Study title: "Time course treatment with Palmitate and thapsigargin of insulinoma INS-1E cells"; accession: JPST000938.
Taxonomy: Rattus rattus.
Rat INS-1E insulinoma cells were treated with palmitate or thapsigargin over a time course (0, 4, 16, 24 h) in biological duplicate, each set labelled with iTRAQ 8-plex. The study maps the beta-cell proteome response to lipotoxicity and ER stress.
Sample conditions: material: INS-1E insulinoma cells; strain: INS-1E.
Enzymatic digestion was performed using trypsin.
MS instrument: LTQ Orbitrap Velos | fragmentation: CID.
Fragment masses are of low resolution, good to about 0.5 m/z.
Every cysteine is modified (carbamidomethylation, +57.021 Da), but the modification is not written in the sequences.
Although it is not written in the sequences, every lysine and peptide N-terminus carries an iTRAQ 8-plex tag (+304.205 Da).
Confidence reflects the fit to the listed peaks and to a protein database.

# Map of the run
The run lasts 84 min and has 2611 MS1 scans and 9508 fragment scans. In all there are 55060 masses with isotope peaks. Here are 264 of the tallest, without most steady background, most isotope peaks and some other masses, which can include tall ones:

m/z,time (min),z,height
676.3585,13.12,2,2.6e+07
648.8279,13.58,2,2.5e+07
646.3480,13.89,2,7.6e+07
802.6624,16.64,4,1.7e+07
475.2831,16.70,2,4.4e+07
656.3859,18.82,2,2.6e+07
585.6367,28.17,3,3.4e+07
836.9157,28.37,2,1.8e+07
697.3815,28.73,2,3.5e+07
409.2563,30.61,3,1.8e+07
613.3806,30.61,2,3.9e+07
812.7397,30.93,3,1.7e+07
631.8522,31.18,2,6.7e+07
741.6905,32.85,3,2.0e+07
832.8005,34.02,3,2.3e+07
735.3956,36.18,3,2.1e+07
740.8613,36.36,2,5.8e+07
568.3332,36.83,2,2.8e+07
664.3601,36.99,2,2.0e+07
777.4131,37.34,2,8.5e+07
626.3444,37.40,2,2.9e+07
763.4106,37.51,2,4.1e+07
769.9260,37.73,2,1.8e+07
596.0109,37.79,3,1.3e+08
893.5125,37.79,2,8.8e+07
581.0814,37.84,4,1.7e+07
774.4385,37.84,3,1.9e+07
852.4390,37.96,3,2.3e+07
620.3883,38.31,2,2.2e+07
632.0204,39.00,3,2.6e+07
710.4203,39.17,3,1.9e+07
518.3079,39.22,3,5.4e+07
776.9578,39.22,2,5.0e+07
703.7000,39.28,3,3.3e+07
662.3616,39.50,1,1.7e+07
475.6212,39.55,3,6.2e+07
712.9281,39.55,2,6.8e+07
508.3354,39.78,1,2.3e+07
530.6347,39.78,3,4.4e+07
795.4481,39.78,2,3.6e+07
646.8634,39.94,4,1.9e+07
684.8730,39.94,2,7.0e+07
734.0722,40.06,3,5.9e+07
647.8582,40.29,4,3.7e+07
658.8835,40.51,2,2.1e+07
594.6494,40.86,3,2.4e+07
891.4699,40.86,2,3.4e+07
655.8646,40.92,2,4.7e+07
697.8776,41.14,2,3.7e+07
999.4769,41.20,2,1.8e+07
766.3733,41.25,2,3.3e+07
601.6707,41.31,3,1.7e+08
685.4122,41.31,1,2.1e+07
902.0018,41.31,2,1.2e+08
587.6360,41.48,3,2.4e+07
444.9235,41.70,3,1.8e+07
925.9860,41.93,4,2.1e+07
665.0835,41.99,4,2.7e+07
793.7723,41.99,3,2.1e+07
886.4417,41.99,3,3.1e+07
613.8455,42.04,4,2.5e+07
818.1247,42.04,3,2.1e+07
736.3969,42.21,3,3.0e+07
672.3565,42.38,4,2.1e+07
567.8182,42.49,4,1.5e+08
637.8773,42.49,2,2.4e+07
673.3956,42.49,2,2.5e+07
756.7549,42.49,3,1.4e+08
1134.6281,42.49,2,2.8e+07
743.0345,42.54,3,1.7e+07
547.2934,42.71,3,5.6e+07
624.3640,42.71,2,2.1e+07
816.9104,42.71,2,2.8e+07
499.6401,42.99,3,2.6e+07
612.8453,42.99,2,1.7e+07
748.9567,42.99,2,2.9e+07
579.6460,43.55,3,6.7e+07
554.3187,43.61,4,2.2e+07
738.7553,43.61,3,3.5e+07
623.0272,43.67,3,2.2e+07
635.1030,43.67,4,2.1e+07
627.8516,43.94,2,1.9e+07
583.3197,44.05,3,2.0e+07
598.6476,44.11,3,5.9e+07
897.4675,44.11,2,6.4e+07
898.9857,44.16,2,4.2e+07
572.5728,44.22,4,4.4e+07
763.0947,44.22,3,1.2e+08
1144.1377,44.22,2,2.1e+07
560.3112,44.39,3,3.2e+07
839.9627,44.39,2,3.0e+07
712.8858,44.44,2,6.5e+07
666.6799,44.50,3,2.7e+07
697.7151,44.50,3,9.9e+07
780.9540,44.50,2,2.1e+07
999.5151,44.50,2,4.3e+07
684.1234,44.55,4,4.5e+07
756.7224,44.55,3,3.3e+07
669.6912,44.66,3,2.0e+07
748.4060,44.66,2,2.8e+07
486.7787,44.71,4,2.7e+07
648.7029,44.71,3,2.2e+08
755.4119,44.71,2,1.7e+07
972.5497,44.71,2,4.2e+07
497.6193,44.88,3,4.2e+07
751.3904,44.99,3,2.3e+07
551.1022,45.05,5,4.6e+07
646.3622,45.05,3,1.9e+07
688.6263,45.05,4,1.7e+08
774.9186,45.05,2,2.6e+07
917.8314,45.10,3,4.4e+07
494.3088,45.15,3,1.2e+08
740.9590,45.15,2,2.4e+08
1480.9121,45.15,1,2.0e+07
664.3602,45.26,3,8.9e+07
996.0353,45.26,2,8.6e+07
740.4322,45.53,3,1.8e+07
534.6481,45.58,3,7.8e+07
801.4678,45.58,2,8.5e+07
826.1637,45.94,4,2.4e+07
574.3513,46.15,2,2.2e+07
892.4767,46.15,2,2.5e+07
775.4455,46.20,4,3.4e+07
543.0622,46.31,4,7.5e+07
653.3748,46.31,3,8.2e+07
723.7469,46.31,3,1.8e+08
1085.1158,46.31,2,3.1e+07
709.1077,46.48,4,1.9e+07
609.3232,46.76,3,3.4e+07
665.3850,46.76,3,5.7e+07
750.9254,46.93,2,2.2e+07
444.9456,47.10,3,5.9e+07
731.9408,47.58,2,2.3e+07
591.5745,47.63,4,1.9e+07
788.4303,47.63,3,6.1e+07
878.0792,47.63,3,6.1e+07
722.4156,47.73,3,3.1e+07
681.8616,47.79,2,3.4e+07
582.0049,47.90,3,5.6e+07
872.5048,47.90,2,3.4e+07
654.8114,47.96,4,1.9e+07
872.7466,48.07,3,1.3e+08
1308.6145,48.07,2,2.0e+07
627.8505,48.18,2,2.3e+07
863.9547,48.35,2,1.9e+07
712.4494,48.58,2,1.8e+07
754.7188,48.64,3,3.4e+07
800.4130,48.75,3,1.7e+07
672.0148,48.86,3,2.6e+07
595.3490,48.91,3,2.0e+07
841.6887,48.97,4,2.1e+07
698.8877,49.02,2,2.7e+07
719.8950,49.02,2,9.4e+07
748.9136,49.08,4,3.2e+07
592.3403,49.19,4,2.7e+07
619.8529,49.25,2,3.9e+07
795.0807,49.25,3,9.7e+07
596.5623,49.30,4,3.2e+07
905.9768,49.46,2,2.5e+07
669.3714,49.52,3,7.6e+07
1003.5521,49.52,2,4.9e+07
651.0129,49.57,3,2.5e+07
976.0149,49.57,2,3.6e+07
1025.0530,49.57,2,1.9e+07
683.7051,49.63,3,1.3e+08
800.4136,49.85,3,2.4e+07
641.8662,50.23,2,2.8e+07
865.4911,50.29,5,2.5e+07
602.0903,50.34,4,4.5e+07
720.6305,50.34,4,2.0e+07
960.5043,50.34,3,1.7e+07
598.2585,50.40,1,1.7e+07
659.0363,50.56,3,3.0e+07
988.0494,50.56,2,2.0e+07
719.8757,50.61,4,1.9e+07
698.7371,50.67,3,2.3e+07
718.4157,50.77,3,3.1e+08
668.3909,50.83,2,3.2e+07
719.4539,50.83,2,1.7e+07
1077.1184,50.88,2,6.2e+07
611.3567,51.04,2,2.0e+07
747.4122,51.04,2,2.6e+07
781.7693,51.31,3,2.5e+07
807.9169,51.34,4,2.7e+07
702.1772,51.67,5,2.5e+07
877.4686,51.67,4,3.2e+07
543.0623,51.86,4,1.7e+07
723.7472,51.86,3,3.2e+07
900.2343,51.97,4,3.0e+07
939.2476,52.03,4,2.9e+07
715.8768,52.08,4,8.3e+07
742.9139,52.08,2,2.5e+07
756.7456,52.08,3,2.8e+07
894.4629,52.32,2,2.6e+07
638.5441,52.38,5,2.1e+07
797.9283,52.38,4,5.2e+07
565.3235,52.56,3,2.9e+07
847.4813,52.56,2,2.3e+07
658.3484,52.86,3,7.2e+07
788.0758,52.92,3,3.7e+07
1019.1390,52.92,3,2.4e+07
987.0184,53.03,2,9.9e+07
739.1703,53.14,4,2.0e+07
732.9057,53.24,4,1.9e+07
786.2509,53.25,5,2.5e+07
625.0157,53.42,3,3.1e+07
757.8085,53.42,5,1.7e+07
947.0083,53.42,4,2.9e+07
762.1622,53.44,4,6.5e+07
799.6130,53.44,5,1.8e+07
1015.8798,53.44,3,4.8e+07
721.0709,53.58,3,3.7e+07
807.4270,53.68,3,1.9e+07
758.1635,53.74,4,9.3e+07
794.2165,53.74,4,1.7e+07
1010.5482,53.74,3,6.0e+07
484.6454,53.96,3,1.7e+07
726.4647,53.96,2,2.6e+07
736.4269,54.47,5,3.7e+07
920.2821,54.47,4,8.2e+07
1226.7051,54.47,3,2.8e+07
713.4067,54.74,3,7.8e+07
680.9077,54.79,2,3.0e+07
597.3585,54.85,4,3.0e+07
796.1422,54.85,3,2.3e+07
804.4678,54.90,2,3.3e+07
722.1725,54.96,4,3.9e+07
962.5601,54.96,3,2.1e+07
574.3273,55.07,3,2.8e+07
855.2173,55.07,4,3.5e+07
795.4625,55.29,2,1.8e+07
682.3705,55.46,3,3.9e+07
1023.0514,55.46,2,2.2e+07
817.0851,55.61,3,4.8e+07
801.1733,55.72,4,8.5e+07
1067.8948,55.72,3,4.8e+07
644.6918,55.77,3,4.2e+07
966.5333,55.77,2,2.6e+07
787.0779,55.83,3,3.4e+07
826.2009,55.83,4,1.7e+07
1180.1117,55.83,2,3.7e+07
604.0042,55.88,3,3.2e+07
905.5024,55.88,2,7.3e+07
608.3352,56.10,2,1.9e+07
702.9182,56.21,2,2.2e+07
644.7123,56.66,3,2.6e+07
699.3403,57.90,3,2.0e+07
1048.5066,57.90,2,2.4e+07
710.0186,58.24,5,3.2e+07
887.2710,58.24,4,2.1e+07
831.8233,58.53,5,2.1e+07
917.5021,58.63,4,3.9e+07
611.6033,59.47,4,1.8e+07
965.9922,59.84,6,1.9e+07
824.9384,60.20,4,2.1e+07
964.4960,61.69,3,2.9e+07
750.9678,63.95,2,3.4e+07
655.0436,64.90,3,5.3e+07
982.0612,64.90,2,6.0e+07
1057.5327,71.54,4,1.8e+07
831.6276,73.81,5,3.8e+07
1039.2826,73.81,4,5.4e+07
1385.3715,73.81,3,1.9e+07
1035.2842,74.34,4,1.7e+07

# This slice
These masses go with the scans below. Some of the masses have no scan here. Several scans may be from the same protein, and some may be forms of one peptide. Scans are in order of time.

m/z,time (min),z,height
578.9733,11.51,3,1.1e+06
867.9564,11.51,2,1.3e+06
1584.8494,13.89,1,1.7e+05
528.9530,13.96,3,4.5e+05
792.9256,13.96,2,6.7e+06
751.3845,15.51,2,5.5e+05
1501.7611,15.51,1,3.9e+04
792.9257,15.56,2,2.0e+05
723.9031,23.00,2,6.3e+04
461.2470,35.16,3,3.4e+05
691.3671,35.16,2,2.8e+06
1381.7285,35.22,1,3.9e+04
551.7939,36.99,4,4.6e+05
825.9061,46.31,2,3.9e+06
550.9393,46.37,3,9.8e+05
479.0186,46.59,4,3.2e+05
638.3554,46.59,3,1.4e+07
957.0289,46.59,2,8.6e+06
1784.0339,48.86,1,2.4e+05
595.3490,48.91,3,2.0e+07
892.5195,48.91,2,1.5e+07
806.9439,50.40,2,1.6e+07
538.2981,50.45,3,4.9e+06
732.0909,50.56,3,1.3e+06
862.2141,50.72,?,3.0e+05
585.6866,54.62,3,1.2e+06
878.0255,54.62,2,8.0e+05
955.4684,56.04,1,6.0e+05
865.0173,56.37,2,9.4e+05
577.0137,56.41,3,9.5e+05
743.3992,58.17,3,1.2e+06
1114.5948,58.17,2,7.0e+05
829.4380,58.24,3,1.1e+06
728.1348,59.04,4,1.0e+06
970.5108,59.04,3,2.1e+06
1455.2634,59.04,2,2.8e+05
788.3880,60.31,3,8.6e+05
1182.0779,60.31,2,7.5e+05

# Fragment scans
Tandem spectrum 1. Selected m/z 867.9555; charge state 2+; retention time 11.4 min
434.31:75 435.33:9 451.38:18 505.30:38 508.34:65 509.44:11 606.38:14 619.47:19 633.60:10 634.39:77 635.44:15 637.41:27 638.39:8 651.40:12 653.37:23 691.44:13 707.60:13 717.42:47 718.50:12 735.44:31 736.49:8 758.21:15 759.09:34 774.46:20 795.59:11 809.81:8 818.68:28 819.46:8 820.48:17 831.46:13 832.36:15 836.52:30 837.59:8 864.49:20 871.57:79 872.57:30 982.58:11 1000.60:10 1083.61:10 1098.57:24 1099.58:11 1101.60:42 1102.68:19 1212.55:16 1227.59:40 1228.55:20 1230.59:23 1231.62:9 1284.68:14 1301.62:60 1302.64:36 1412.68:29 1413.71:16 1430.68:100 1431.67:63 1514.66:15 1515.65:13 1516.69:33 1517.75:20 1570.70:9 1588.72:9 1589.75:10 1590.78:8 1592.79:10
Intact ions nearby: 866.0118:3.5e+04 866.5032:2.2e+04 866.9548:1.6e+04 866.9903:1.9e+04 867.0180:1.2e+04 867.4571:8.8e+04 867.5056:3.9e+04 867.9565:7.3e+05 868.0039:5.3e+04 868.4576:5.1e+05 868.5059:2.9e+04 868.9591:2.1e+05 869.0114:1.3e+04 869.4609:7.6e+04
Interpretation: EAETEPHEGK (confidence 99%)
Source protein: Protein BUD31 homolog (Bud31, O70454, Rattus norvegicus)
Peak labels: {"871.57": "y(5)", "634.39": "b(3)", "434.31": "b(1)", "508.34": "y(2)", "1301.62": "y(9)", "717.42": "b(4)-H2O", "1101.60": "y(7)", "1227.59": "b(8)", "505.30": "b(2)", "1302.64": "y(9) M+1", "735.44": "b(4)", "872.57": "y(5) M+1", "637.41": "y(3)", "1098.57": "b(7)", "1230.59": "y(8)", "1228.55": "b(8) M+1", "774.46": "y(4)", "864.49": "b(5)", "1102.68": "y(7) M+1", "619.47": "y(3)-H2O", "451.38": "y(1)", "635.44": "b(3) M+1", "606.38": "a(3)", "1284.68": "b(9) or y(9)-NH3", "651.40": "y(9)^2+", "718.50": "b(4)-H2O M+1", "1099.58": "b(7) M+1", "982.58": "y(6)-H2O", "509.44": "y(2) M+1", "1000.60": "y(6)", "1083.61": "y(7)-H2O", "435.33": "b(1) M+1", "1231.62": "y(8) M+1", "638.39": "y(3) M+1", "736.49": "b(4) M+1"}

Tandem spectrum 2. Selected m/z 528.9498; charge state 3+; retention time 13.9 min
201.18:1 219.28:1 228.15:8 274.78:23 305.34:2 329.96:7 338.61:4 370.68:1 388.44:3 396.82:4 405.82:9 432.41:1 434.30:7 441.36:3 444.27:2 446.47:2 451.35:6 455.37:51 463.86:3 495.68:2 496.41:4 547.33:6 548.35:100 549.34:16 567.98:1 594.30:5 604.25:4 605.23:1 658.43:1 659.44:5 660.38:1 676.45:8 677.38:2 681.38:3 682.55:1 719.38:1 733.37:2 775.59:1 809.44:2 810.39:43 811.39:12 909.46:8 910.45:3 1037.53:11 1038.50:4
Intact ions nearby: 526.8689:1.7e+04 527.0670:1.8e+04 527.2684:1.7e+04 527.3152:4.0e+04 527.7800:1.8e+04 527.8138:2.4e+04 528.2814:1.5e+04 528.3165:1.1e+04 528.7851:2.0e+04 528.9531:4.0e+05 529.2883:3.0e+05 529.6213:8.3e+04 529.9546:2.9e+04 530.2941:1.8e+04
Interpretation: ECSEVQPK (confidence 90%)
Source protein: NADH dehydrogenase [ubiquinone] 1 alpha subcomplex subunit 2 (Ndufa2, D3ZS58, Rattus norvegicus)
Peak labels: {"548.35": "y(2)", "455.37": "b(5)^2+", "810.39": "b(4)", "274.78": "y(2)^2+", "549.34": "y(2) M+1", "811.39": "b(4) M+1", "1037.53": "b(6)", "405.82": "b(4)^2+", "909.46": "b(5)", "676.45": "y(3)", "434.30": "b(1)", "451.35": "y(1)", "659.44": "y(3)-NH3", "594.30": "b(2)", "396.82": "b(4)-H2O^2+", "496.41": "y(6)^2+", "1038.50": "b(6) M+1", "388.44": "y(4)^2+", "910.45": "b(5) M+1", "681.38": "b(3)", "677.38": "y(3) M+1", "446.47": "b(5)-H2O^2+", "682.55": "b(3) M+1", "775.59": "y(4)", "660.38": "y(3)-NH3 M+1"}

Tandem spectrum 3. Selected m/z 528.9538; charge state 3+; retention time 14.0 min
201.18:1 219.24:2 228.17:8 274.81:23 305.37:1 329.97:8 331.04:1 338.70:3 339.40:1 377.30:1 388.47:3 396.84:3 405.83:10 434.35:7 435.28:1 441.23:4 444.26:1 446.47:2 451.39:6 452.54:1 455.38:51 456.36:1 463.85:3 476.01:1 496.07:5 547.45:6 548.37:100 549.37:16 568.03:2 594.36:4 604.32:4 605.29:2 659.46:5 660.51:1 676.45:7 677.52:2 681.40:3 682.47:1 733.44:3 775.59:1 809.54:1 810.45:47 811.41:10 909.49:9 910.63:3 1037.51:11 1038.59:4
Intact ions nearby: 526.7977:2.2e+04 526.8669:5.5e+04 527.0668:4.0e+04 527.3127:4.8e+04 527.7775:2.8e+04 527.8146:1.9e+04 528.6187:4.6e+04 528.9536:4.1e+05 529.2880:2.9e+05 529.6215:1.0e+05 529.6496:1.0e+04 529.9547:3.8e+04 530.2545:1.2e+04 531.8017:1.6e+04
The same precursor as scan 2 and at about the same time. Recurring here: scan 2's b(5)^2+, b(6), y(1), y(2), y(2)^2+, y(3), y(4) and y(4)^2+.
Interpretation: ECSEVQPK (confidence 99%)
Source protein: NADH dehydrogenase [ubiquinone] 1 alpha subcomplex subunit 2 (Ndufa2, D3ZS58, Rattus norvegicus)
Peak labels: {"548.37": "y(2)", "455.38": "b(5)^2+", "810.45": "b(4)", "274.81": "y(2)^2+", "549.37": "y(2) M+1", "1037.51": "b(6)", "405.83": "b(4)^2+", "811.41": "b(4) M+1", "909.49": "b(5)", "329.97": "y(3)-H2O^2+", "676.45": "y(3)", "434.35": "b(1)", "451.39": "y(1)", "659.46": "y(3)-NH3", "1038.59": "b(6) M+1", "594.36": "b(2)", "396.84": "b(4)-H2O^2+", "338.70": "y(3)^2+", "388.47": "y(4)^2+", "681.40": "b(3)", "910.63": "b(5) M+1", "446.47": "b(5)-H2O^2+", "677.52": "y(3) M+1", "452.54": "y(1) M+1", "660.51": "y(3)-NH3 M+1", "435.28": "b(1) M+1", "682.47": "b(3) M+1", "775.59": "y(4)"}

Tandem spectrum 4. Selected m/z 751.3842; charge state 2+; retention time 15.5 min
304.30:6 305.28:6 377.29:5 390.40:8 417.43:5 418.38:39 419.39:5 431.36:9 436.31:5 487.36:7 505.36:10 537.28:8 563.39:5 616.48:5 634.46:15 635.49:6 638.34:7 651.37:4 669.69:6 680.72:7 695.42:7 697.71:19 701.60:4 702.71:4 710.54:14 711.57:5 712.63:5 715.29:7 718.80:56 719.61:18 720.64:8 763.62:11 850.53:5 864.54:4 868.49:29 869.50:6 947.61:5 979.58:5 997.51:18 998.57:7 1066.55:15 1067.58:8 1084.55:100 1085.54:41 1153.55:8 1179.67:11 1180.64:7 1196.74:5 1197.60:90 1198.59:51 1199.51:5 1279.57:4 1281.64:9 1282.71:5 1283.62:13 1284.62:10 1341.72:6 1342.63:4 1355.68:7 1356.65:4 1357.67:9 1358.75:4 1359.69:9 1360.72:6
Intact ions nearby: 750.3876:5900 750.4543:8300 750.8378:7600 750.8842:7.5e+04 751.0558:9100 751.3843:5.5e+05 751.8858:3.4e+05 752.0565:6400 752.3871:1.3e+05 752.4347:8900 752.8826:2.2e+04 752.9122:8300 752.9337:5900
Interpretation: LSEETTTSSSR (confidence 99%)
Source protein: Pre-mRNA-splicing factor CWC22 homolog (LOC134479416, A0ABK0LKE9, Rattus norvegicus)
Peak labels: {"1084.55": "y(10)", "1085.54": "y(10) M+1", "418.38": "b(1)", "868.49": "y(8)", "997.51": "y(9)", "634.46": "b(3)", "1066.55": "b(7) or y(10)-H2O", "763.62": "b(4)", "505.36": "b(2)", "537.28": "y(5)", "390.40": "a(1)", "1153.55": "b(8)", "998.57": "y(9) M+1", "487.36": "b(2)-H2O", "638.34": "y(6)", "869.50": "y(8) M+1", "635.49": "b(3) M+1", "436.31": "y(4)", "947.61": "b(6)-H2O", "979.58": "y(9)-H2O", "850.53": "y(8)-H2O", "419.39": "b(1) M+1", "616.48": "b(3)-H2O", "864.54": "b(5)"}

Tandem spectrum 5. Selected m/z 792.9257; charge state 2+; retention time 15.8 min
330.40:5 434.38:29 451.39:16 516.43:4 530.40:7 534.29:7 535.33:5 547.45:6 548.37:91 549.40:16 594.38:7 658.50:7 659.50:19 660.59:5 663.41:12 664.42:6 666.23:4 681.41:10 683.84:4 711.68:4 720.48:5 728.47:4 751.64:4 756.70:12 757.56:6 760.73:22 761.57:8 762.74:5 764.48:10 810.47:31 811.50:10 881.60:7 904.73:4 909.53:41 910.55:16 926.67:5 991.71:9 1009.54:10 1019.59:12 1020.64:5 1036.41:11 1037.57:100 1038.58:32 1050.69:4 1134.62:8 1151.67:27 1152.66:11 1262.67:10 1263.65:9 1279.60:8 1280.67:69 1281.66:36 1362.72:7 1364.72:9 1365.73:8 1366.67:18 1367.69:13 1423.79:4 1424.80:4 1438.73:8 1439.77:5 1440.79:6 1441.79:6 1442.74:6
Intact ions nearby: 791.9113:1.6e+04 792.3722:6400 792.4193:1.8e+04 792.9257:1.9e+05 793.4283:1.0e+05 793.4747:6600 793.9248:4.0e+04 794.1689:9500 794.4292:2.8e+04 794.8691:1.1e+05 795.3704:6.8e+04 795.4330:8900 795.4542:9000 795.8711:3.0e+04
The same neutral mass as scan 3, in a different charge state, but 2 min later. The peaks in common include that scan's b(1), b(2), b(3), b(4), b(5), b(6), y(1) and y(2).
Interpretation: ECSEVQPK (confidence 99%)
Source protein: NADH dehydrogenase [ubiquinone] 1 alpha subcomplex subunit 2 (Ndufa2, D3ZS58, Rattus norvegicus)
Peak labels: {"1037.57": "b(6)", "548.37": "y(2)", "909.53": "b(5)", "1038.58": "b(6) M+1", "810.47": "b(4)", "434.38": "b(1)", "1151.67": "y(7)", "659.50": "y(3)-NH3", "451.39": "y(1)", "549.40": "y(2) M+1", "910.55": "b(5) M+1", "1019.59": "b(6)-H2O", "663.41": "b(3)-H2O", "1152.66": "y(7) M+1", "1009.54": "a(6)", "681.41": "b(3)", "811.50": "b(4) M+1", "991.71": "y(6)", "658.50": "y(3)-H2O", "594.38": "b(2)", "881.60": "a(5)", "530.40": "y(2)-H2O", "664.42": "b(3)-H2O M+1", "660.59": "y(3)-NH3 M+1", "904.73": "y(5)"}

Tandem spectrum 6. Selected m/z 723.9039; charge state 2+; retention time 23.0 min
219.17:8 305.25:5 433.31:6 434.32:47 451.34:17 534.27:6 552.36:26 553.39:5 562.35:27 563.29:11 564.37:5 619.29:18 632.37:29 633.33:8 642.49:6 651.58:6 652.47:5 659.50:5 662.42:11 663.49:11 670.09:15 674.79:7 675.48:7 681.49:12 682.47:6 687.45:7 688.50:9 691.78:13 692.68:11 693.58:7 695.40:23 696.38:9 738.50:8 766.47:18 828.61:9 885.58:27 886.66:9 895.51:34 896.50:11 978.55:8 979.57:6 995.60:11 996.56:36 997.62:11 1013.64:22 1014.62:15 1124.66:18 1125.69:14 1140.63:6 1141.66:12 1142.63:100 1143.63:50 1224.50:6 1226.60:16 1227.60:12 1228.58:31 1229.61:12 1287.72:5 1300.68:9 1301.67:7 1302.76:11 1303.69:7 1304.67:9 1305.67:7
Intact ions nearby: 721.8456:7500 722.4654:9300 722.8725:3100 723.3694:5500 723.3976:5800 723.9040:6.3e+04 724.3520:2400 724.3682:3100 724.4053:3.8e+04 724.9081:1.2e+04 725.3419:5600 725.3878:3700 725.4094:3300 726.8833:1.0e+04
Interpretation: EQGFETK (confidence 99%)
Source protein: Adenosine kinase (Adk, Q64640, Rattus norvegicus)
Peak labels: {"434.32": "b(1)", "996.56": "b(6)", "895.51": "b(5)", "562.35": "b(2)", "885.58": "y(5)", "552.36": "y(2)", "1013.64": "y(6)", "619.29": "b(3)", "766.47": "b(4)", "451.34": "y(1)", "1014.62": "y(6) M+1", "681.49": "y(3)", "995.60": "y(6)-H2O", "896.50": "b(5) M+1", "563.29": "b(2) M+1", "997.62": "b(6) M+1", "828.61": "y(4)", "886.66": "y(5) M+1", "738.50": "a(4)", "978.55": "b(6)-H2O", "682.47": "y(3) M+1", "433.31": "y(1)-H2O", "553.39": "y(2) M+1"}

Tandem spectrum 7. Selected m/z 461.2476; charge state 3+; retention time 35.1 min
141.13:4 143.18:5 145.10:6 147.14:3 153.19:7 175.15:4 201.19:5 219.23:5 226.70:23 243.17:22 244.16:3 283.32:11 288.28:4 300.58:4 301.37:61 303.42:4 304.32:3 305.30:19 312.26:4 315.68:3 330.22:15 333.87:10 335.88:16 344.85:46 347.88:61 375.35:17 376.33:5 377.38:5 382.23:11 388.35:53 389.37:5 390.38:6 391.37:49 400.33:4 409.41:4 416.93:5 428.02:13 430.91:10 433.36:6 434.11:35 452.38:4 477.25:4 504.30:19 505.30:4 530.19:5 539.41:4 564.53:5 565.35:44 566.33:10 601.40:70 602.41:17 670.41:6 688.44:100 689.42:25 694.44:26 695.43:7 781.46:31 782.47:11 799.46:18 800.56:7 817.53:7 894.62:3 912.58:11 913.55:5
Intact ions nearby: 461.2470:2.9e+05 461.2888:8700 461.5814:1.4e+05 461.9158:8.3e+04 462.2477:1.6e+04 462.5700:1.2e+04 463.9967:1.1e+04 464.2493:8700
Interpretation: M(+15.99)LESPESLR (confidence 99%)
Source protein: Polyadenylate-binding protein 1 (Pabpc1, Q9EPH8, Rattus norvegicus)
Peak labels: {"688.44": "y(6)", "601.40": "y(5)", "347.88": "b(3)^2+", "301.37": "y(5)^2+", "391.37": "b(4)^2+", "344.85": "y(6)^2+", "565.35": "b(2)", "781.46": "b(4)", "694.44": "b(3)", "689.42": "y(6) M+1", "226.70": "b(1)^2+", "504.30": "y(4)", "799.46": "y(7)-H2O", "602.41": "y(5) M+1", "375.35": "y(3)", "335.88": "y(6)-H2O^2+", "283.32": "b(2)^2+", "382.23": "b(4)-H2O^2+", "782.47": "b(4) M+1", "912.58": "y(8)-H2O", "566.33": "b(2) M+1", "430.91": "b(5)-H2O^2+", "695.43": "b(3) M+1", "800.56": "y(7)-H2O M+1", "817.53": "y(7)", "670.41": "y(6)-H2O", "376.33": "y(3) M+1", "175.15": "y(1)", "452.38": "b(1)", "288.28": "y(2)", "409.41": "y(7)^2+", "505.30": "y(4) M+1"}

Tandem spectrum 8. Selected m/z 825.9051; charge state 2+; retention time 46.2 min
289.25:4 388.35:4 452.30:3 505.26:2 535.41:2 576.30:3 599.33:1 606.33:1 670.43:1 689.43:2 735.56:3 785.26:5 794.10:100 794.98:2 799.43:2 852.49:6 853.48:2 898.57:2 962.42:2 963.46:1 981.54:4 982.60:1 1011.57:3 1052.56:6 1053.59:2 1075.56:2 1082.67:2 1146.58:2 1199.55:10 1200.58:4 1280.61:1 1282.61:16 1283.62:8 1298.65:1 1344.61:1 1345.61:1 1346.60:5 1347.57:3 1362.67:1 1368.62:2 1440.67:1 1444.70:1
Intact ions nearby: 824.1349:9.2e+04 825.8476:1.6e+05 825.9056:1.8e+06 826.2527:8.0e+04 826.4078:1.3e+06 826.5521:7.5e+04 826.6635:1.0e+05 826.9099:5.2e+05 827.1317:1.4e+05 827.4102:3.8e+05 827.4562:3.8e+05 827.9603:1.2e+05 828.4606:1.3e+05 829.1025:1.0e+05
Interpretation: M(+15.99)FAEYLASENR (confidence 99%)
Source protein: Coatomer subunit epsilon (Cope, A6KA59, Rattus norvegicus)
Peak labels: {"1199.55": "y(10)", "1052.56": "y(9)", "852.49": "y(7)", "981.54": "y(8)", "1200.58": "y(10) M+1", "289.25": "y(2)", "452.30": "b(1)", "576.30": "y(5)", "505.26": "y(4)", "689.43": "y(6)", "799.43": "b(4)", "1053.59": "y(9) M+1", "1075.56": "b(6)", "853.48": "y(7) M+1", "982.60": "y(8) M+1", "670.43": "b(3)", "1362.67": "b(9)", "599.33": "b(2)"}

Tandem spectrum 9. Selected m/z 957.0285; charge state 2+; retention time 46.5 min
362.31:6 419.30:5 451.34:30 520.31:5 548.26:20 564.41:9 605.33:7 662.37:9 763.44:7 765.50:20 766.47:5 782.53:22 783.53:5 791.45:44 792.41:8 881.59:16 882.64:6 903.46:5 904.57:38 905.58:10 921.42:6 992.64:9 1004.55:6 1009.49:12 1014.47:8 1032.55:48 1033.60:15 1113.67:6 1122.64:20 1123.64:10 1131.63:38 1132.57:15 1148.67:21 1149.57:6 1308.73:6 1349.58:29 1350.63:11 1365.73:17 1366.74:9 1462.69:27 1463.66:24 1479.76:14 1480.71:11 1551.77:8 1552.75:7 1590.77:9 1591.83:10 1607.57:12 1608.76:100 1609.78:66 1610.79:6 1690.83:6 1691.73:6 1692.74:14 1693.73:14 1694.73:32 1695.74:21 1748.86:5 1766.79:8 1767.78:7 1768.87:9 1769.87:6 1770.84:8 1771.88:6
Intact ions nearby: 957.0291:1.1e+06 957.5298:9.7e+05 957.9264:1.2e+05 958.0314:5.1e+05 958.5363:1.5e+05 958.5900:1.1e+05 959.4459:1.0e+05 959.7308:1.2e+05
Interpretation: GGEGGELQVW(+31.99)IK (confidence 90%)
Source protein: Synaptotagmin-like protein 4 (Sytl4, Q8VHQ7, Rattus norvegicus)
Peak labels: {"1032.55": "b(8)", "791.45": "b(6)", "904.57": "b(7)", "1131.63": "b(9)", "451.34": "y(1)", "1349.58": "b(10)", "1462.69": "b(11)", "1463.66": "b(11) M+1", "782.53": "y(3)", "1122.64": "y(6)", "548.26": "b(3)", "765.50": "y(3)-NH3", "1365.73": "y(9)", "881.59": "y(4)", "1132.57": "b(9) M+1", "1033.60": "b(8) M+1", "1009.49": "y(5)", "1350.63": "b(10) M+1", "905.58": "b(7) M+1", "1123.64": "y(6) M+1", "662.37": "b(5)", "564.41": "y(2)", "992.64": "y(5)-NH3", "1366.74": "y(9) M+1", "1014.47": "b(8)-H2O", "1551.77": "y(11)", "792.41": "b(6) M+1", "605.33": "b(4)", "1552.75": "y(11) M+1", "763.44": "a(6)", "1308.73": "y(8)", "1004.55": "a(8)", "1113.67": "b(9)-H2O", "362.31": "b(1)", "882.64": "y(4) M+1", "419.30": "b(2)", "520.31": "a(3)", "766.47": "y(3)-NH3 M+1", "783.53": "y(3) M+1"}

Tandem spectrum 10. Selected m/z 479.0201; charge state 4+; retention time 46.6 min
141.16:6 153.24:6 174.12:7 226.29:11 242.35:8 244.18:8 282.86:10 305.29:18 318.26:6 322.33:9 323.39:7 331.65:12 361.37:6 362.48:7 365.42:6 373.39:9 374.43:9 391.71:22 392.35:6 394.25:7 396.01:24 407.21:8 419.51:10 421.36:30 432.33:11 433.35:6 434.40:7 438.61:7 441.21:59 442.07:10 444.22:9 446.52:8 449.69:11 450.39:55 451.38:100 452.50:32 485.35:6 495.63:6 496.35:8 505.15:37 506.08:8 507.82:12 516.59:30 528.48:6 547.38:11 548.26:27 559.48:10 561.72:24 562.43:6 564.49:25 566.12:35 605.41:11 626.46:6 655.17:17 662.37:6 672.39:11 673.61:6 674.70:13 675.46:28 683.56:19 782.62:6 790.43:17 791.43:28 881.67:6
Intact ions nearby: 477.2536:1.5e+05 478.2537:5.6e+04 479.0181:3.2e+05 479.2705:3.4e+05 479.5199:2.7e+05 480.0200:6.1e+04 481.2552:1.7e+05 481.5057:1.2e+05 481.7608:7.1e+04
The same neutral mass as scan 9, at another charge and at about the same time. Recurring here: scan 9's b(3), b(4), b(5), b(6), y(1), y(2), y(3) and y(4).
Interpretation: GGEGGELQVW(+31.99)IK (confidence 90%)
Source protein: Synaptotagmin-like protein 4 (Sytl4, Q8VHQ7, Rattus norvegicus)
Peak labels: {"451.38": "y(1)", "441.21": "y(4)^2+", "505.15": "y(5)^2+", "566.12": "b(9)^2+", "452.50": "y(1) M+1", "675.46": "b(10)^2+", "791.43": "b(6)", "548.26": "b(3)", "564.49": "y(2)", "683.56": "y(9)^2+", "655.17": "y(8)^2+", "507.82": "b(8)-H2O^2+", "547.38": "y(2)-NH3", "605.41": "b(4)", "226.29": "y(1)^2+", "282.86": "y(2)^2+", "434.40": "y(1)-NH3", "662.37": "b(5)", "881.67": "y(4)", "626.46": "y(7)^2+", "782.62": "y(3)"}

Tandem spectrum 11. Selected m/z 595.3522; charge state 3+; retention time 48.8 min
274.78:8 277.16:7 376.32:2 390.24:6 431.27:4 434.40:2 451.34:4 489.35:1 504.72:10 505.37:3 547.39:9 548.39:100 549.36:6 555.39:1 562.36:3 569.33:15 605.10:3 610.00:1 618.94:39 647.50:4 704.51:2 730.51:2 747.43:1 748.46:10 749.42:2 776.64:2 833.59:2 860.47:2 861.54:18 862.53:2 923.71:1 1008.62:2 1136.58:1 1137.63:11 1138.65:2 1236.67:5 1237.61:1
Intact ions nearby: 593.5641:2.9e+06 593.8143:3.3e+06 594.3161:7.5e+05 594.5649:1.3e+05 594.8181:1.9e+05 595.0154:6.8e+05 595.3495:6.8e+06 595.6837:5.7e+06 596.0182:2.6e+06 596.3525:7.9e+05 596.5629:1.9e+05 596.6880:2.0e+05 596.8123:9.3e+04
Interpretation: EQSVLFEVPK (confidence 99%)
Source protein: Synaptotagmin-like protein 4 (Sytl4, Q8VHQ7, Rattus norvegicus)
Peak labels: {"548.39": "y(2)", "618.94": "b(8)^2+", "861.54": "b(5)", "569.33": "b(7)^2+", "1137.63": "b(7)", "504.72": "b(6)^2+", "748.46": "b(4)", "274.78": "y(2)^2+", "549.36": "y(2) M+1", "1236.67": "b(8)", "647.50": "y(3)", "431.27": "b(5)^2+", "451.34": "y(1)", "562.36": "b(2)", "1138.65": "b(7) M+1", "1008.62": "b(6)", "862.53": "b(5) M+1", "749.42": "b(4) M+1", "1237.61": "b(8) M+1"}

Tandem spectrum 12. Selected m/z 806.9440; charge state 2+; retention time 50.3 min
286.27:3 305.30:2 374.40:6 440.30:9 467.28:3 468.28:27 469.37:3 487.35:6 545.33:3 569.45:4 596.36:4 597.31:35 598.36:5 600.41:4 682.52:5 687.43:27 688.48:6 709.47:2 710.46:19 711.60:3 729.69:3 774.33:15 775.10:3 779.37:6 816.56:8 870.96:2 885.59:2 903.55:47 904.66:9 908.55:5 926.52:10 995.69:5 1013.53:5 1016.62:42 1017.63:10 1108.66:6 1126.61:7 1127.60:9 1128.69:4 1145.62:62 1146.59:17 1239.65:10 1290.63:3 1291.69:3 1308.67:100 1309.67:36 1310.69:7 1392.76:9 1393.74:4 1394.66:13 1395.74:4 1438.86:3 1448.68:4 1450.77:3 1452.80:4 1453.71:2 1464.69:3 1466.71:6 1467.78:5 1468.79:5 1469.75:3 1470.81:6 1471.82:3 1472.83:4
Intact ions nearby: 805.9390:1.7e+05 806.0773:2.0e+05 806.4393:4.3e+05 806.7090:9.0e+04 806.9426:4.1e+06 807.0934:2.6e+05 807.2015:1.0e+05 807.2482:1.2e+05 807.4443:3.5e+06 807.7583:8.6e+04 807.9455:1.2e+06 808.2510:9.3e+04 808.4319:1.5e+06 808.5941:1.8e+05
Interpretation: YEISESLLAQR (confidence 99%)
Source protein: Synaptotagmin-like protein 4 (Sytl4, Q8VHQ7, Rattus norvegicus)
Peak labels: {"1145.62": "y(10)", "903.55": "y(8)", "1016.62": "y(9)", "597.31": "b(2)", "687.43": "y(6)", "468.28": "b(1)", "710.46": "b(3)", "1146.59": "y(10) M+1", "1239.65": "b(8)", "1017.63": "y(9) M+1", "926.52": "b(5)", "1127.60": "y(10)-H2O", "904.66": "y(8) M+1", "440.30": "a(1)", "816.56": "y(7)", "1310.69": "b(9)", "1126.61": "b(7)", "688.48": "y(6) M+1", "1108.66": "b(7)-H2O", "779.37": "b(4)-H2O", "487.35": "y(4)", "908.55": "b(5)-H2O", "1013.53": "b(6)", "598.36": "b(2) M+1", "682.52": "a(3)", "569.45": "a(2)", "600.41": "y(5)", "711.60": "b(3) M+1", "286.27": "y(2)-NH3", "1438.86": "b(10)", "885.59": "y(8)-H2O"}

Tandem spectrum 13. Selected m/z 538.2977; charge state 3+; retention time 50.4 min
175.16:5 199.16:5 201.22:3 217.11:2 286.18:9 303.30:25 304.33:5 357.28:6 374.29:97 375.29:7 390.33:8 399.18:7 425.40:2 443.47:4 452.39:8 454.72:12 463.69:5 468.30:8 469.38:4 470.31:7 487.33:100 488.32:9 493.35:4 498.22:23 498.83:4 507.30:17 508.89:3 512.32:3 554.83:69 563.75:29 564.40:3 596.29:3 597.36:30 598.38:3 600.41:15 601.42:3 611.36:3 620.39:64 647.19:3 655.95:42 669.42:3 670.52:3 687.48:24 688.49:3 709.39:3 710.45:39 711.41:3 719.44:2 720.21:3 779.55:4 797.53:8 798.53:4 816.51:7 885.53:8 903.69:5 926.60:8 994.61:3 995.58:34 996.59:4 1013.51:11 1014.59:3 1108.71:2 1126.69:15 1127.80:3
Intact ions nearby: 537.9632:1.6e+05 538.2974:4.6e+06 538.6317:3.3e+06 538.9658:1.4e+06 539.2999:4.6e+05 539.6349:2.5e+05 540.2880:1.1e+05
Same neutral mass as scan 12, at another charge and at about the same time. The peaks in common include scan 12's b(5), b(6), b(7), y(4), y(5), y(6), y(7) and y(8).
Interpretation: YEISESLLAQR (confidence 99%)
Source protein: Synaptotagmin-like protein 4 (Sytl4, Q8VHQ7, Rattus norvegicus)
Peak labels: {"487.33": "y(4)", "374.29": "y(3)", "554.83": "b(7)-H2O^2+", "620.39": "b(8)^2+", "655.95": "b(9)^2+", "710.45": "b(3)", "995.58": "b(6)-H2O", "597.36": "b(2)", "563.75": "b(7)^2+", "303.30": "y(2)", "687.48": "y(6)", "498.22": "b(6)-H2O^2+", "507.30": "b(6)^2+", "1126.69": "b(7)", "600.41": "y(5)", "454.72": "b(5)-H2O^2+", "1013.51": "b(6)", "488.32": "y(4) M+1", "286.18": "y(2)-NH3", "452.39": "y(8)^2+", "926.60": "b(5)", "885.53": "y(8)-H2O", "797.53": "b(4)", "468.30": "b(1)", "470.31": "y(4)-NH3", "375.29": "y(3) M+1", "816.51": "y(7)", "357.28": "y(3)-NH3", "175.16": "y(1)", "903.69": "y(8)", "996.59": "b(6)-H2O M+1", "779.55": "b(4)-H2O", "669.42": "y(6)-H2O", "601.42": "y(5) M+1", "711.41": "b(3) M+1", "611.36": "b(8)-H2O^2+", "598.38": "b(2) M+1", "1014.59": "b(6) M+1", "688.49": "y(6) M+1", "1127.80": "b(7) M+1", "508.89": "y(9)^2+"}

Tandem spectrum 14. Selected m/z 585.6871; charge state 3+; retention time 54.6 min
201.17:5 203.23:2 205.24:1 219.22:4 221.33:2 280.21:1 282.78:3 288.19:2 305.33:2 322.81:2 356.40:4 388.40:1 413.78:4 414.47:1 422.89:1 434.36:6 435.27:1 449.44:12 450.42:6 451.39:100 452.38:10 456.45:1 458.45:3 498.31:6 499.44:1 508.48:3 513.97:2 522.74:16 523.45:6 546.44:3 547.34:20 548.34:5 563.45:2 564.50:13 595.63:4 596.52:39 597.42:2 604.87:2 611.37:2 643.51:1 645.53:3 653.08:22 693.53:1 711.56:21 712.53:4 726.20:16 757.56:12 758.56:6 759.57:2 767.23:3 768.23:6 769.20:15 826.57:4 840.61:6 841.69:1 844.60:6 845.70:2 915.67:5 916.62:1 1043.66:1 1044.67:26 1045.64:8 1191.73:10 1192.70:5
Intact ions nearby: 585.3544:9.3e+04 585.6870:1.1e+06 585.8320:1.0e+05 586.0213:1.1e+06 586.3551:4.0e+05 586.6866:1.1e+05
Interpretation: ELPLSAEFLK (confidence 99%)
Source protein: tRNA (32-2'-O)-methyltransferase regulator THADA (Thada, A0ABK0L617, Rattus norvegicus)
Peak labels: {"451.39": "y(1)", "596.52": "b(8)^2+", "1044.67": "b(7)", "653.08": "b(9)^2+", "711.56": "y(3)", "547.34": "b(2)", "522.74": "b(7)^2+", "564.50": "y(2)", "449.44": "b(6)-H2O^2+", "757.56": "b(4)", "452.38": "y(1) M+1", "1191.73": "b(8)", "1045.64": "b(7) M+1", "844.60": "b(5)", "758.56": "b(4) M+1", "840.61": "y(4)", "915.67": "b(6)", "548.34": "b(2) M+1", "1192.70": "b(8) M+1", "712.53": "y(3) M+1", "826.57": "b(5)-H2O", "356.40": "y(3)^2+", "546.44": "y(2)-H2O", "458.45": "b(6)^2+", "282.78": "y(2)^2+", "845.70": "b(5) M+1", "513.97": "b(7)-H2O^2+", "841.69": "y(4) M+1", "916.62": "b(6) M+1"}

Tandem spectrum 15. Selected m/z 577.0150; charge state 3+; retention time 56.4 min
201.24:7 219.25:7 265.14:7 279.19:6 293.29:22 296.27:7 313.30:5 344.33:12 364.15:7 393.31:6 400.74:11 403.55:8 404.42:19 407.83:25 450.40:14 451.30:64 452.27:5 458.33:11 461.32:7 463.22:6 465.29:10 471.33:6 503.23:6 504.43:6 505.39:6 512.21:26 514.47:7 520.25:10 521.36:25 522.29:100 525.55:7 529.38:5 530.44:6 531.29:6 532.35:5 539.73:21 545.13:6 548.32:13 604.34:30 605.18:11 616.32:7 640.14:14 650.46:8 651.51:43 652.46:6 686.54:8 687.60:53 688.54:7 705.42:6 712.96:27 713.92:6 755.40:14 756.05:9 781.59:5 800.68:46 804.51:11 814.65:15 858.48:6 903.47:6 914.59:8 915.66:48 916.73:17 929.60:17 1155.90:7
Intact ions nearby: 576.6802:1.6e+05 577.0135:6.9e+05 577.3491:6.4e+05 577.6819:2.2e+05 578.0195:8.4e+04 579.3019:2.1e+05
Interpretation: VGLLLDYEAK (confidence 99%)
Source protein: SPRY domain-containing protein 4 (Spryd4, Q4FZT8, Rattus norvegicus)
Peak labels: {"522.29": "y(6)^2+ or y(2)", "451.30": "y(1)", "687.60": "b(4)", "915.66": "b(6)", "800.68": "b(5)", "651.51": "y(3)", "604.34": "b(8)^2+", "407.83": "y(4)^2+", "539.73": "b(7)^2+", "404.42": "b(1)", "916.73": "b(6) M+1", "929.60": "y(5)", "814.65": "y(4)", "640.14": "b(9)^2+", "344.33": "b(4)^2+", "400.74": "b(5)^2+", "458.33": "b(6)^2+", "465.29": "y(5)^2+", "461.32": "b(2)", "1155.90": "y(7)", "688.54": "b(4) M+1", "652.46": "y(3) M+1", "505.39": "y(2)-NH3", "452.27": "y(1) M+1"}

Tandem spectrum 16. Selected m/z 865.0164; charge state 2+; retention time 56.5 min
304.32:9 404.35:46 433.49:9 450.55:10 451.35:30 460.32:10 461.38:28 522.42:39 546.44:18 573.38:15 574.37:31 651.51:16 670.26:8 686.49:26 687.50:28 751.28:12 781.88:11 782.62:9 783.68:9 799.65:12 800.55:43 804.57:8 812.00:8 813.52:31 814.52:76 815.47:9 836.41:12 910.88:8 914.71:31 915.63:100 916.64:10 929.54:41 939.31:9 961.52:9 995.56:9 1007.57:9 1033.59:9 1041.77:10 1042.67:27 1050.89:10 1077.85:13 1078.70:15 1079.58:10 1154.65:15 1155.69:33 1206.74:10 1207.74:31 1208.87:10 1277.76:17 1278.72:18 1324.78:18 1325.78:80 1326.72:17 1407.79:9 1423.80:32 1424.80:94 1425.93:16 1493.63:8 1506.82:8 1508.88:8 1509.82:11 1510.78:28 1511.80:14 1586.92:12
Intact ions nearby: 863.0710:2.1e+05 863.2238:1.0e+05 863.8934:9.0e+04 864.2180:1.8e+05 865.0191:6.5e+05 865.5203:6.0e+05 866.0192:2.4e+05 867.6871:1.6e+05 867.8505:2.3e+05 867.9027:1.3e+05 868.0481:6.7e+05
The same neutral mass as scan 15, in a different charge state and at about the same time. Shared peaks include that scan's b(4), b(5), b(6), y(1), y(3), y(4), y(5) and y(7).
Interpretation: VGLLLDYEAK (confidence 99%)
Source protein: SPRY domain-containing protein 4 (Spryd4, Q4FZT8, Rattus norvegicus)
Peak labels: {"915.63": "b(6)", "1325.78": "y(9)", "814.52": "y(4)", "404.35": "b(1)", "800.55": "b(5)", "929.54": "y(5)", "522.42": "y(2)", "1155.69": "y(7)", "574.37": "b(3)", "1207.74": "b(8)", "451.35": "y(1)", "461.38": "b(2)", "687.50": "b(4)", "1042.67": "y(6)", "1278.72": "b(9)", "546.44": "a(3)", "1326.72": "y(9) M+1", "651.51": "y(3)", "1078.70": "b(7)", "916.64": "b(6) M+1", "1079.58": "b(7) M+1", "1208.87": "b(8) M+1", "433.49": "a(2) or y(1)-H2O", "815.47": "y(4) M+1", "782.62": "b(5)-H2O"}

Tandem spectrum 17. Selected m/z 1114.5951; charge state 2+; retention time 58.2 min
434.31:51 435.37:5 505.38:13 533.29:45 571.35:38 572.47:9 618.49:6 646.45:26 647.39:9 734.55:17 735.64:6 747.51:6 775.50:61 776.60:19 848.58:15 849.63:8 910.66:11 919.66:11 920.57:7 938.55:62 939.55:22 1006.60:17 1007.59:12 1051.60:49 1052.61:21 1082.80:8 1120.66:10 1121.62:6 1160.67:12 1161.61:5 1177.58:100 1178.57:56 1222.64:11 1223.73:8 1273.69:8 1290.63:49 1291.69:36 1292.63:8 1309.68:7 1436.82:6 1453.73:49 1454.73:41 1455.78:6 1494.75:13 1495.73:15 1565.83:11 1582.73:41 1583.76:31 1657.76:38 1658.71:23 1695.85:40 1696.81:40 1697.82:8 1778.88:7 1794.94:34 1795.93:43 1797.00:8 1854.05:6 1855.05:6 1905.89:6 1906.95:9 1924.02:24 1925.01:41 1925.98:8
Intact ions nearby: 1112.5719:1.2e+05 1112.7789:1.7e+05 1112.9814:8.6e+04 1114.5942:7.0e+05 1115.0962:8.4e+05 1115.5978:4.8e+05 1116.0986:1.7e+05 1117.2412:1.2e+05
Interpretation: EVLEYLGNSANYPVSIR (confidence 99%)
Source protein: Trafficking protein particle complex subunit (rCG_58353, A6J3Y5, Rattus norvegicus)
Peak labels: {"1177.58": "y(11)", "938.55": "b(5)", "775.50": "b(4)", "1178.57": "y(11) M+1", "434.31": "b(1)", "1453.73": "y(13)", "1290.63": "y(12)", "1051.60": "b(6)", "533.29": "b(2)", "1795.93": "y(16) M+1", "1454.73": "y(13) M+1", "1582.73": "y(14)", "1695.85": "y(15)", "1696.81": "y(15) M+1", "571.35": "y(5)", "1657.76": "b(12)", "1291.69": "y(12) M+1", "1794.94": "y(16)", "1583.76": "y(14) M+1", "646.45": "b(3)", "1924.02": "b(15)-NH3", "1658.71": "b(12) M+1", "939.55": "b(5) M+1", "1052.61": "b(6) M+1", "776.60": "b(4) M+1", "734.55": "y(6)", "1006.60": "y(9)", "848.58": "y(7) or y(15)^2+", "1495.73": "b(11) M+1", "1494.75": "b(11)", "505.38": "a(2)", "1007.59": "y(9) M+1", "1565.83": "y(14)-NH3", "919.66": "y(8)", "1222.64": "b(8)", "1120.66": "y(10)", "572.47": "y(5) M+1", "647.39": "b(3) M+1", "1273.69": "y(12)-NH3", "1223.73": "b(8) M+1", "1309.68": "b(9)", "618.49": "a(3)", "1121.62": "y(10) M+1", "1855.05": "b(14) M+1", "735.64": "y(6) M+1", "1854.05": "b(14)", "1436.82": "y(13)-NH3", "747.51": "a(4)", "435.37": "b(1) M+1"}

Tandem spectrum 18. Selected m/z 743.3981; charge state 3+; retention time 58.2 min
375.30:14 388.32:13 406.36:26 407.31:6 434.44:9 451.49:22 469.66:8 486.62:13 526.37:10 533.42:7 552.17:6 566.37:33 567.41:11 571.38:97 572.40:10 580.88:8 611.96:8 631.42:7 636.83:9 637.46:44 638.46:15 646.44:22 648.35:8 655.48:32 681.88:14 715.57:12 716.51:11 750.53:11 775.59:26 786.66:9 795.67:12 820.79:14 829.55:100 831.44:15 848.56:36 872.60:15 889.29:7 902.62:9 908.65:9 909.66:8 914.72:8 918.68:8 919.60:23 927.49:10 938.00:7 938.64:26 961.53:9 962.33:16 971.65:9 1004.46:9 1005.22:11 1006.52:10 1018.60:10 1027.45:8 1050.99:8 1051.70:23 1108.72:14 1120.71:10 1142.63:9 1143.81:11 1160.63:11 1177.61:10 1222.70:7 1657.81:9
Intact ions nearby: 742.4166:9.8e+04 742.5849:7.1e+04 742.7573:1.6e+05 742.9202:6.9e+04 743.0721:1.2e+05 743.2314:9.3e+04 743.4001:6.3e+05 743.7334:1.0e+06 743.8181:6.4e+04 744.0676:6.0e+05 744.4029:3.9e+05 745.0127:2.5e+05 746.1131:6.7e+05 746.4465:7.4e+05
The same neutral mass as scan 17, at another charge and at about the same time. Recurring here: that scan's b(6), b(8), b(12), y(5), y(8), y(9), y(10) and y(11).
Interpretation: EVLEYLGNSANYPVSIR (confidence 99%)
Source protein: Trafficking protein particle complex subunit (rCG_58353, A6J3Y5, Rattus norvegicus)
Peak labels: {"829.55": "b(12)^2+", "571.38": "y(5)", "848.56": "y(7)", "655.48": "b(9)^2+", "938.64": "b(5)", "406.36": "a(1)", "775.59": "b(4)", "1051.70": "b(6)", "919.60": "y(8)", "451.49": "y(8)-H2O^2+", "375.30": "y(3)", "1108.72": "b(7)", "1160.63": "y(11)-NH3", "1018.60": "b(16)-H2O^2+", "1177.61": "y(11)", "927.49": "b(14)^2+", "1120.71": "y(10)", "572.40": "y(5) M+1", "1006.52": "y(9)", "1657.81": "b(12)", "434.44": "b(1)", "611.96": "b(8)^2+", "918.68": "b(14)-H2O^2+", "1027.45": "b(16)^2+", "1222.70": "b(8)", "533.42": "b(2)", "889.29": "y(16)-H2O^2+"}

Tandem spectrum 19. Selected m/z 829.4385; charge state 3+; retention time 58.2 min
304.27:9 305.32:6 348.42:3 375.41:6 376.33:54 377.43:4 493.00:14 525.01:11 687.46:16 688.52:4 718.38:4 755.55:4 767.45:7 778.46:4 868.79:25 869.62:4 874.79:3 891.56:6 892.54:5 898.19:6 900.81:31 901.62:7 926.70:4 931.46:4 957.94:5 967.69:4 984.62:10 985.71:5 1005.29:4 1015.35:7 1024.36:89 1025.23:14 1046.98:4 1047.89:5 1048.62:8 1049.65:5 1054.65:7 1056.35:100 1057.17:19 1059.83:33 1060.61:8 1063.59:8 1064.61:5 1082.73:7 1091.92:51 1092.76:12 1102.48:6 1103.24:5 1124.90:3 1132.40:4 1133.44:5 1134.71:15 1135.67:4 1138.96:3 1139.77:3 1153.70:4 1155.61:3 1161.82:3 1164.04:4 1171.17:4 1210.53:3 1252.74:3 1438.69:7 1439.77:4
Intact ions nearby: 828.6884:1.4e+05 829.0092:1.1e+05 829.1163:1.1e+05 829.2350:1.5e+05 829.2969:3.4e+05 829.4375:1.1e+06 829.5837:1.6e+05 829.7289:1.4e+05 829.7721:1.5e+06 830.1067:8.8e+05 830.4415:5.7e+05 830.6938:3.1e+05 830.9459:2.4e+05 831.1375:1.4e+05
Interpretation: APVDFGYVGIDSILEQM(+15.99)RR (confidence 99%)
Source protein: Septin-9 (Sept9, B2GVB4, Rattus norvegicus)
Peak labels: {"1056.35": "y(18)^2+", "376.33": "b(1)", "900.81": "y(15)^2+", "687.46": "b(4)", "525.01": "y(8)^2+", "1048.62": "y(8)", "1438.69": "b(11)", "1054.65": "b(7)", "891.56": "b(6)", "957.94": "y(16)^2+", "1049.65": "y(8) M+1", "1439.77": "b(11) M+1", "688.52": "b(4) M+1", "377.43": "b(1) M+1", "1153.70": "b(8)", "718.38": "y(5)-NH3"}

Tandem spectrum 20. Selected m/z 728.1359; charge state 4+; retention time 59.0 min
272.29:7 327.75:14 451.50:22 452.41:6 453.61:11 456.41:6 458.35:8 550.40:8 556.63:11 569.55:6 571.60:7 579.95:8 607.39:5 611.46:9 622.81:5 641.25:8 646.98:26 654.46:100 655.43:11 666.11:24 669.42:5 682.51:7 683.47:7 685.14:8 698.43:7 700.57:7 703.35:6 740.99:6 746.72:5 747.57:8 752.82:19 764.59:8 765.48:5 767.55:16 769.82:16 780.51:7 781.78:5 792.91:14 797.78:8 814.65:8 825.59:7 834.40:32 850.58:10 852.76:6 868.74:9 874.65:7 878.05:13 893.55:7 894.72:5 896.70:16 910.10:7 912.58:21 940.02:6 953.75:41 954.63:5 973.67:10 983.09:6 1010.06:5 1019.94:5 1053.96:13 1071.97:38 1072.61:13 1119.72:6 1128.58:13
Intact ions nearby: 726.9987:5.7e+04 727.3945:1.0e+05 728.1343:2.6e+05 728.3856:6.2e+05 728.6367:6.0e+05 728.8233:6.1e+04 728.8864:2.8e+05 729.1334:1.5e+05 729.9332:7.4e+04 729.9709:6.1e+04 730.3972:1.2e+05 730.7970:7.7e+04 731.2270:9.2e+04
Interpretation: TFSHELSDFGLESTTGEIPVVAIR (confidence 99%)
Source protein: Protein disulfide-isomerase A3 (Pdia3, P11598, Rattus norvegicus)
Peak labels: {"654.46": "y(6)", "953.75": "y(9)", "1071.97": "b(17)^2+", "834.40": "b(12)^2+", "896.70": "y(8)", "767.55": "y(7)", "769.82": "b(11)^2+", "327.75": "y(6)^2+", "1128.58": "b(18)^2+", "878.05": "b(13)^2+", "655.43": "y(6) M+1", "611.46": "b(8)^2+", "685.14": "b(9)^2+", "458.35": "y(4)", "954.63": "y(9) M+1"}

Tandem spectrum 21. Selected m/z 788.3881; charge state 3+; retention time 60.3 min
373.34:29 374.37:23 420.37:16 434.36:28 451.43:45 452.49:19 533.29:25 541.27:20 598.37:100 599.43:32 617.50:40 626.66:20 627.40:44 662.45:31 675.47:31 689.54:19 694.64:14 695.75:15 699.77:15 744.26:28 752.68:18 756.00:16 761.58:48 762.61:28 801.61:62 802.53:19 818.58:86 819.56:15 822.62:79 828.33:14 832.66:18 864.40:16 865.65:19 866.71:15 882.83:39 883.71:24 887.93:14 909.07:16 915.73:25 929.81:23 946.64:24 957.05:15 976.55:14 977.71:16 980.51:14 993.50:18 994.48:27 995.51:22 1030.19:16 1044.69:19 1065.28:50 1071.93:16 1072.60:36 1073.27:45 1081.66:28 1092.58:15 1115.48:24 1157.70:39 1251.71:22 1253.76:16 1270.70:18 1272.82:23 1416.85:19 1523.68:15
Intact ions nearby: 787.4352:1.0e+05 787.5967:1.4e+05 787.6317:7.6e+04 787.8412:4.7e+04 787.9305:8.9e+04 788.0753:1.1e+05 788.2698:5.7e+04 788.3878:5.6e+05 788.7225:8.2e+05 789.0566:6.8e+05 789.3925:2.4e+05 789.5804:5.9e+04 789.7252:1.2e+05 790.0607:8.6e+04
Interpretation: VTGLFPGNYVESIM(+15.99)HYTD (confidence 99%)
Source protein: Abl interactor 1 (Abi1, Q9QZM5, Rattus norvegicus)
Peak labels: {"822.62": "b(5)", "1065.28": "b(16)^2+", "627.40": "b(9)^2+", "1072.60": "b(8)-H2O", "675.47": "b(4)", "993.50": "y(8)-H2O", "832.66": "b(13)-H2O^2+", "1253.76": "b(9)", "864.40": "y(7)-H2O", "980.51": "y(17)^2+", "694.64": "y(11)^2+", "976.55": "b(7)"}

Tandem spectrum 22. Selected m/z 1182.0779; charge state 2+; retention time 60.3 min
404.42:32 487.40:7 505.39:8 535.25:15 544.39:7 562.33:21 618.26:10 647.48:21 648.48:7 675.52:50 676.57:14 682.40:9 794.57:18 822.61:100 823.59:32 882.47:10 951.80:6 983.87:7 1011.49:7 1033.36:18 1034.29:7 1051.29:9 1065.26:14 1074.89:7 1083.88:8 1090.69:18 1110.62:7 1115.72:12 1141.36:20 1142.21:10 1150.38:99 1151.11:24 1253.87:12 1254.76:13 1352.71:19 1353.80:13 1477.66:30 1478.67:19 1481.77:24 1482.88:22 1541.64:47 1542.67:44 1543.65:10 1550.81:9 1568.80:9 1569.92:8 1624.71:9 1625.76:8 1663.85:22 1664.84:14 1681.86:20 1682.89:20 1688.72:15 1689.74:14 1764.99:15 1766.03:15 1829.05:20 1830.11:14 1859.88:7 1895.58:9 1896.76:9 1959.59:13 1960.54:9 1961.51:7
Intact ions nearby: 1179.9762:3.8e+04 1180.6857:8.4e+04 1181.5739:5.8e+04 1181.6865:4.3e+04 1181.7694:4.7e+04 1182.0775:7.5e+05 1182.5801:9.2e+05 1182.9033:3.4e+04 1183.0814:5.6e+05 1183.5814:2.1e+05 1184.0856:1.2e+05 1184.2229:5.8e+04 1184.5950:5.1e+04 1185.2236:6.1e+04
The same neutral mass as scan 21, in a different charge state and at about the same time. The peaks in common include that scan's b(4), b(5) and b(16)^2+.
Interpretation: VTGLFPGNYVESIM(+15.99)HYTD (confidence 99%)
Source protein: Abl interactor 1 (Abi1, Q9QZM5, Rattus norvegicus)
Peak labels: {"822.61": "b(5)", "675.52": "b(4)", "1541.64": "y(13)", "1542.67": "y(13) M+1", "823.59": "b(5) M+1", "404.42": "b(1)", "1481.77": "b(11)", "1663.85": "b(13)-H2O", "1482.88": "b(11) M+1", "562.33": "b(3)", "647.48": "a(4)", "1681.86": "b(13)", "1682.89": "b(13) M+1", "1829.05": "b(14)", "1352.71": "b(10)", "794.57": "a(5)", "1090.69": "b(8)", "1688.72": "y(14)", "535.25": "y(4)", "1830.11": "b(14) M+1", "676.57": "b(4) M+1", "1065.26": "b(16)^2+", "1689.74": "y(14) M+1", "1353.80": "b(10) M+1", "1115.72": "b(17)^2+", "882.47": "y(7)", "1550.81": "b(12)-H2O", "1568.80": "b(12)", "682.40": "y(5)", "1569.92": "b(12) M+1", "505.39": "b(2)", "1110.62": "y(9)", "487.40": "b(2)-H2O", "1011.49": "y(8)", "544.39": "b(3)-H2O"}

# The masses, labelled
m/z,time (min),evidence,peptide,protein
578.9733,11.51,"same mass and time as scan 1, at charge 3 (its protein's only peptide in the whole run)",EAETEPHEGK,Bud31 (rests on one peptide)
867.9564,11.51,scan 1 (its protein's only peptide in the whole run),EAETEPHEGK,Bud31 (rests on one peptide)
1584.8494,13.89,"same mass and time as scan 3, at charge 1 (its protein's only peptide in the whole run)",ECSEVQPK,Ndufa2 (rests on one peptide)
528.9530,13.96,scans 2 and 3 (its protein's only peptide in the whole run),ECSEVQPK,Ndufa2 (rests on one peptide)
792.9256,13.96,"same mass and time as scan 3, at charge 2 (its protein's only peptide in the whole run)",ECSEVQPK,Ndufa2 (rests on one peptide)
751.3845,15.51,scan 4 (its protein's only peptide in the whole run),LSEETTTSSSR,Pre-mRNA-splicing factor CWC22 homolog (A0ABK0LKE9) (rests on one peptide)
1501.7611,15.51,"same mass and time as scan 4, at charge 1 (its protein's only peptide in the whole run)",LSEETTTSSSR,Pre-mRNA-splicing factor CWC22 homolog (A0ABK0LKE9) (rests on one peptide)
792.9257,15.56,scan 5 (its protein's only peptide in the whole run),ECSEVQPK,Ndufa2 (rests on one peptide)
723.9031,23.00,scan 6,EQGFETK,Adk
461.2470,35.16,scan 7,M(+15.99)LESPESLR,Pabpc1
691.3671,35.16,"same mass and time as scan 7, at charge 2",M(+15.99)LESPESLR,Pabpc1
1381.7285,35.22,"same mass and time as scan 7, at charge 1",M(+15.99)LESPESLR,Pabpc1
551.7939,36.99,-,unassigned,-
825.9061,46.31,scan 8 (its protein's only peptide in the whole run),M(+15.99)FAEYLASENR,Cope (rests on one peptide)
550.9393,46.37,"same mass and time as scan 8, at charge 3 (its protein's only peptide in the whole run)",M(+15.99)FAEYLASENR,Cope (rests on one peptide)
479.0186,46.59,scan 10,GGEGGELQVW(+31.99)IK,Sytl4
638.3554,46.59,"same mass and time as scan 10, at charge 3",GGEGGELQVW(+31.99)IK,Sytl4
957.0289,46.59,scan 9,GGEGGELQVW(+31.99)IK,Sytl4
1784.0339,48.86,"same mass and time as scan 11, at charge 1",EQSVLFEVPK,Sytl4
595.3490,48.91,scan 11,EQSVLFEVPK,Sytl4
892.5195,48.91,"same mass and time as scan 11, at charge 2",EQSVLFEVPK,Sytl4
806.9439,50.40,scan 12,YEISESLLAQR,Sytl4
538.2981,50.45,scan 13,YEISESLLAQR,Sytl4
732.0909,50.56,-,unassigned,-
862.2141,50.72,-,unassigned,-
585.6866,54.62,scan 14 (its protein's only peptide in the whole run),ELPLSAEFLK,Thada (rests on one peptide)
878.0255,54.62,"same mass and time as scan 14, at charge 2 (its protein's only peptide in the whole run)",ELPLSAEFLK,Thada (rests on one peptide)
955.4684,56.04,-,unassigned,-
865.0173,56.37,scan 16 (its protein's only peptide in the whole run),VGLLLDYEAK,Spryd4 (rests on one peptide)
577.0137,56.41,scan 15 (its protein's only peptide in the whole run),VGLLLDYEAK,Spryd4 (rests on one peptide)
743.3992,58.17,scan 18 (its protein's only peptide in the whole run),EVLEYLGNSANYPVSIR,Trafficking protein particle complex subunit (A6J3Y5) (rests on one peptide)
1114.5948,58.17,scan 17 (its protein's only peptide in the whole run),EVLEYLGNSANYPVSIR,Trafficking protein particle complex subunit (A6J3Y5) (rests on one peptide)
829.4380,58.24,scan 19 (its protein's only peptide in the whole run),APVDFGYVGIDSILEQM(+15.99)RR,Sept9 (rests on one peptide)
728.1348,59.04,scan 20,TFSHELSDFGLESTTGEIPVVAIR,Pdia3
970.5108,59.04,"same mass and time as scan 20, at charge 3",TFSHELSDFGLESTTGEIPVVAIR,Pdia3
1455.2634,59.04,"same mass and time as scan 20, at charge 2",TFSHELSDFGLESTTGEIPVVAIR,Pdia3
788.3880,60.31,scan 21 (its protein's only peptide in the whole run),VTGLFPGNYVESIM(+15.99)HYTD,Abi1 (rests on one peptide)
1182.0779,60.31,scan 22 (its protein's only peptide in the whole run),VTGLFPGNYVESIM(+15.99)HYTD,Abi1 (rests on one peptide)

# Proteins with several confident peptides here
- Scans 9, 10, 11, 12 and 13: 3 peptides of Synaptotagmin-like protein 4 (Sytl4, Q8VHQ7, Rattus norvegicus). These scans cover residues 178-187, 431-441 and 523-534 of its 672 residues.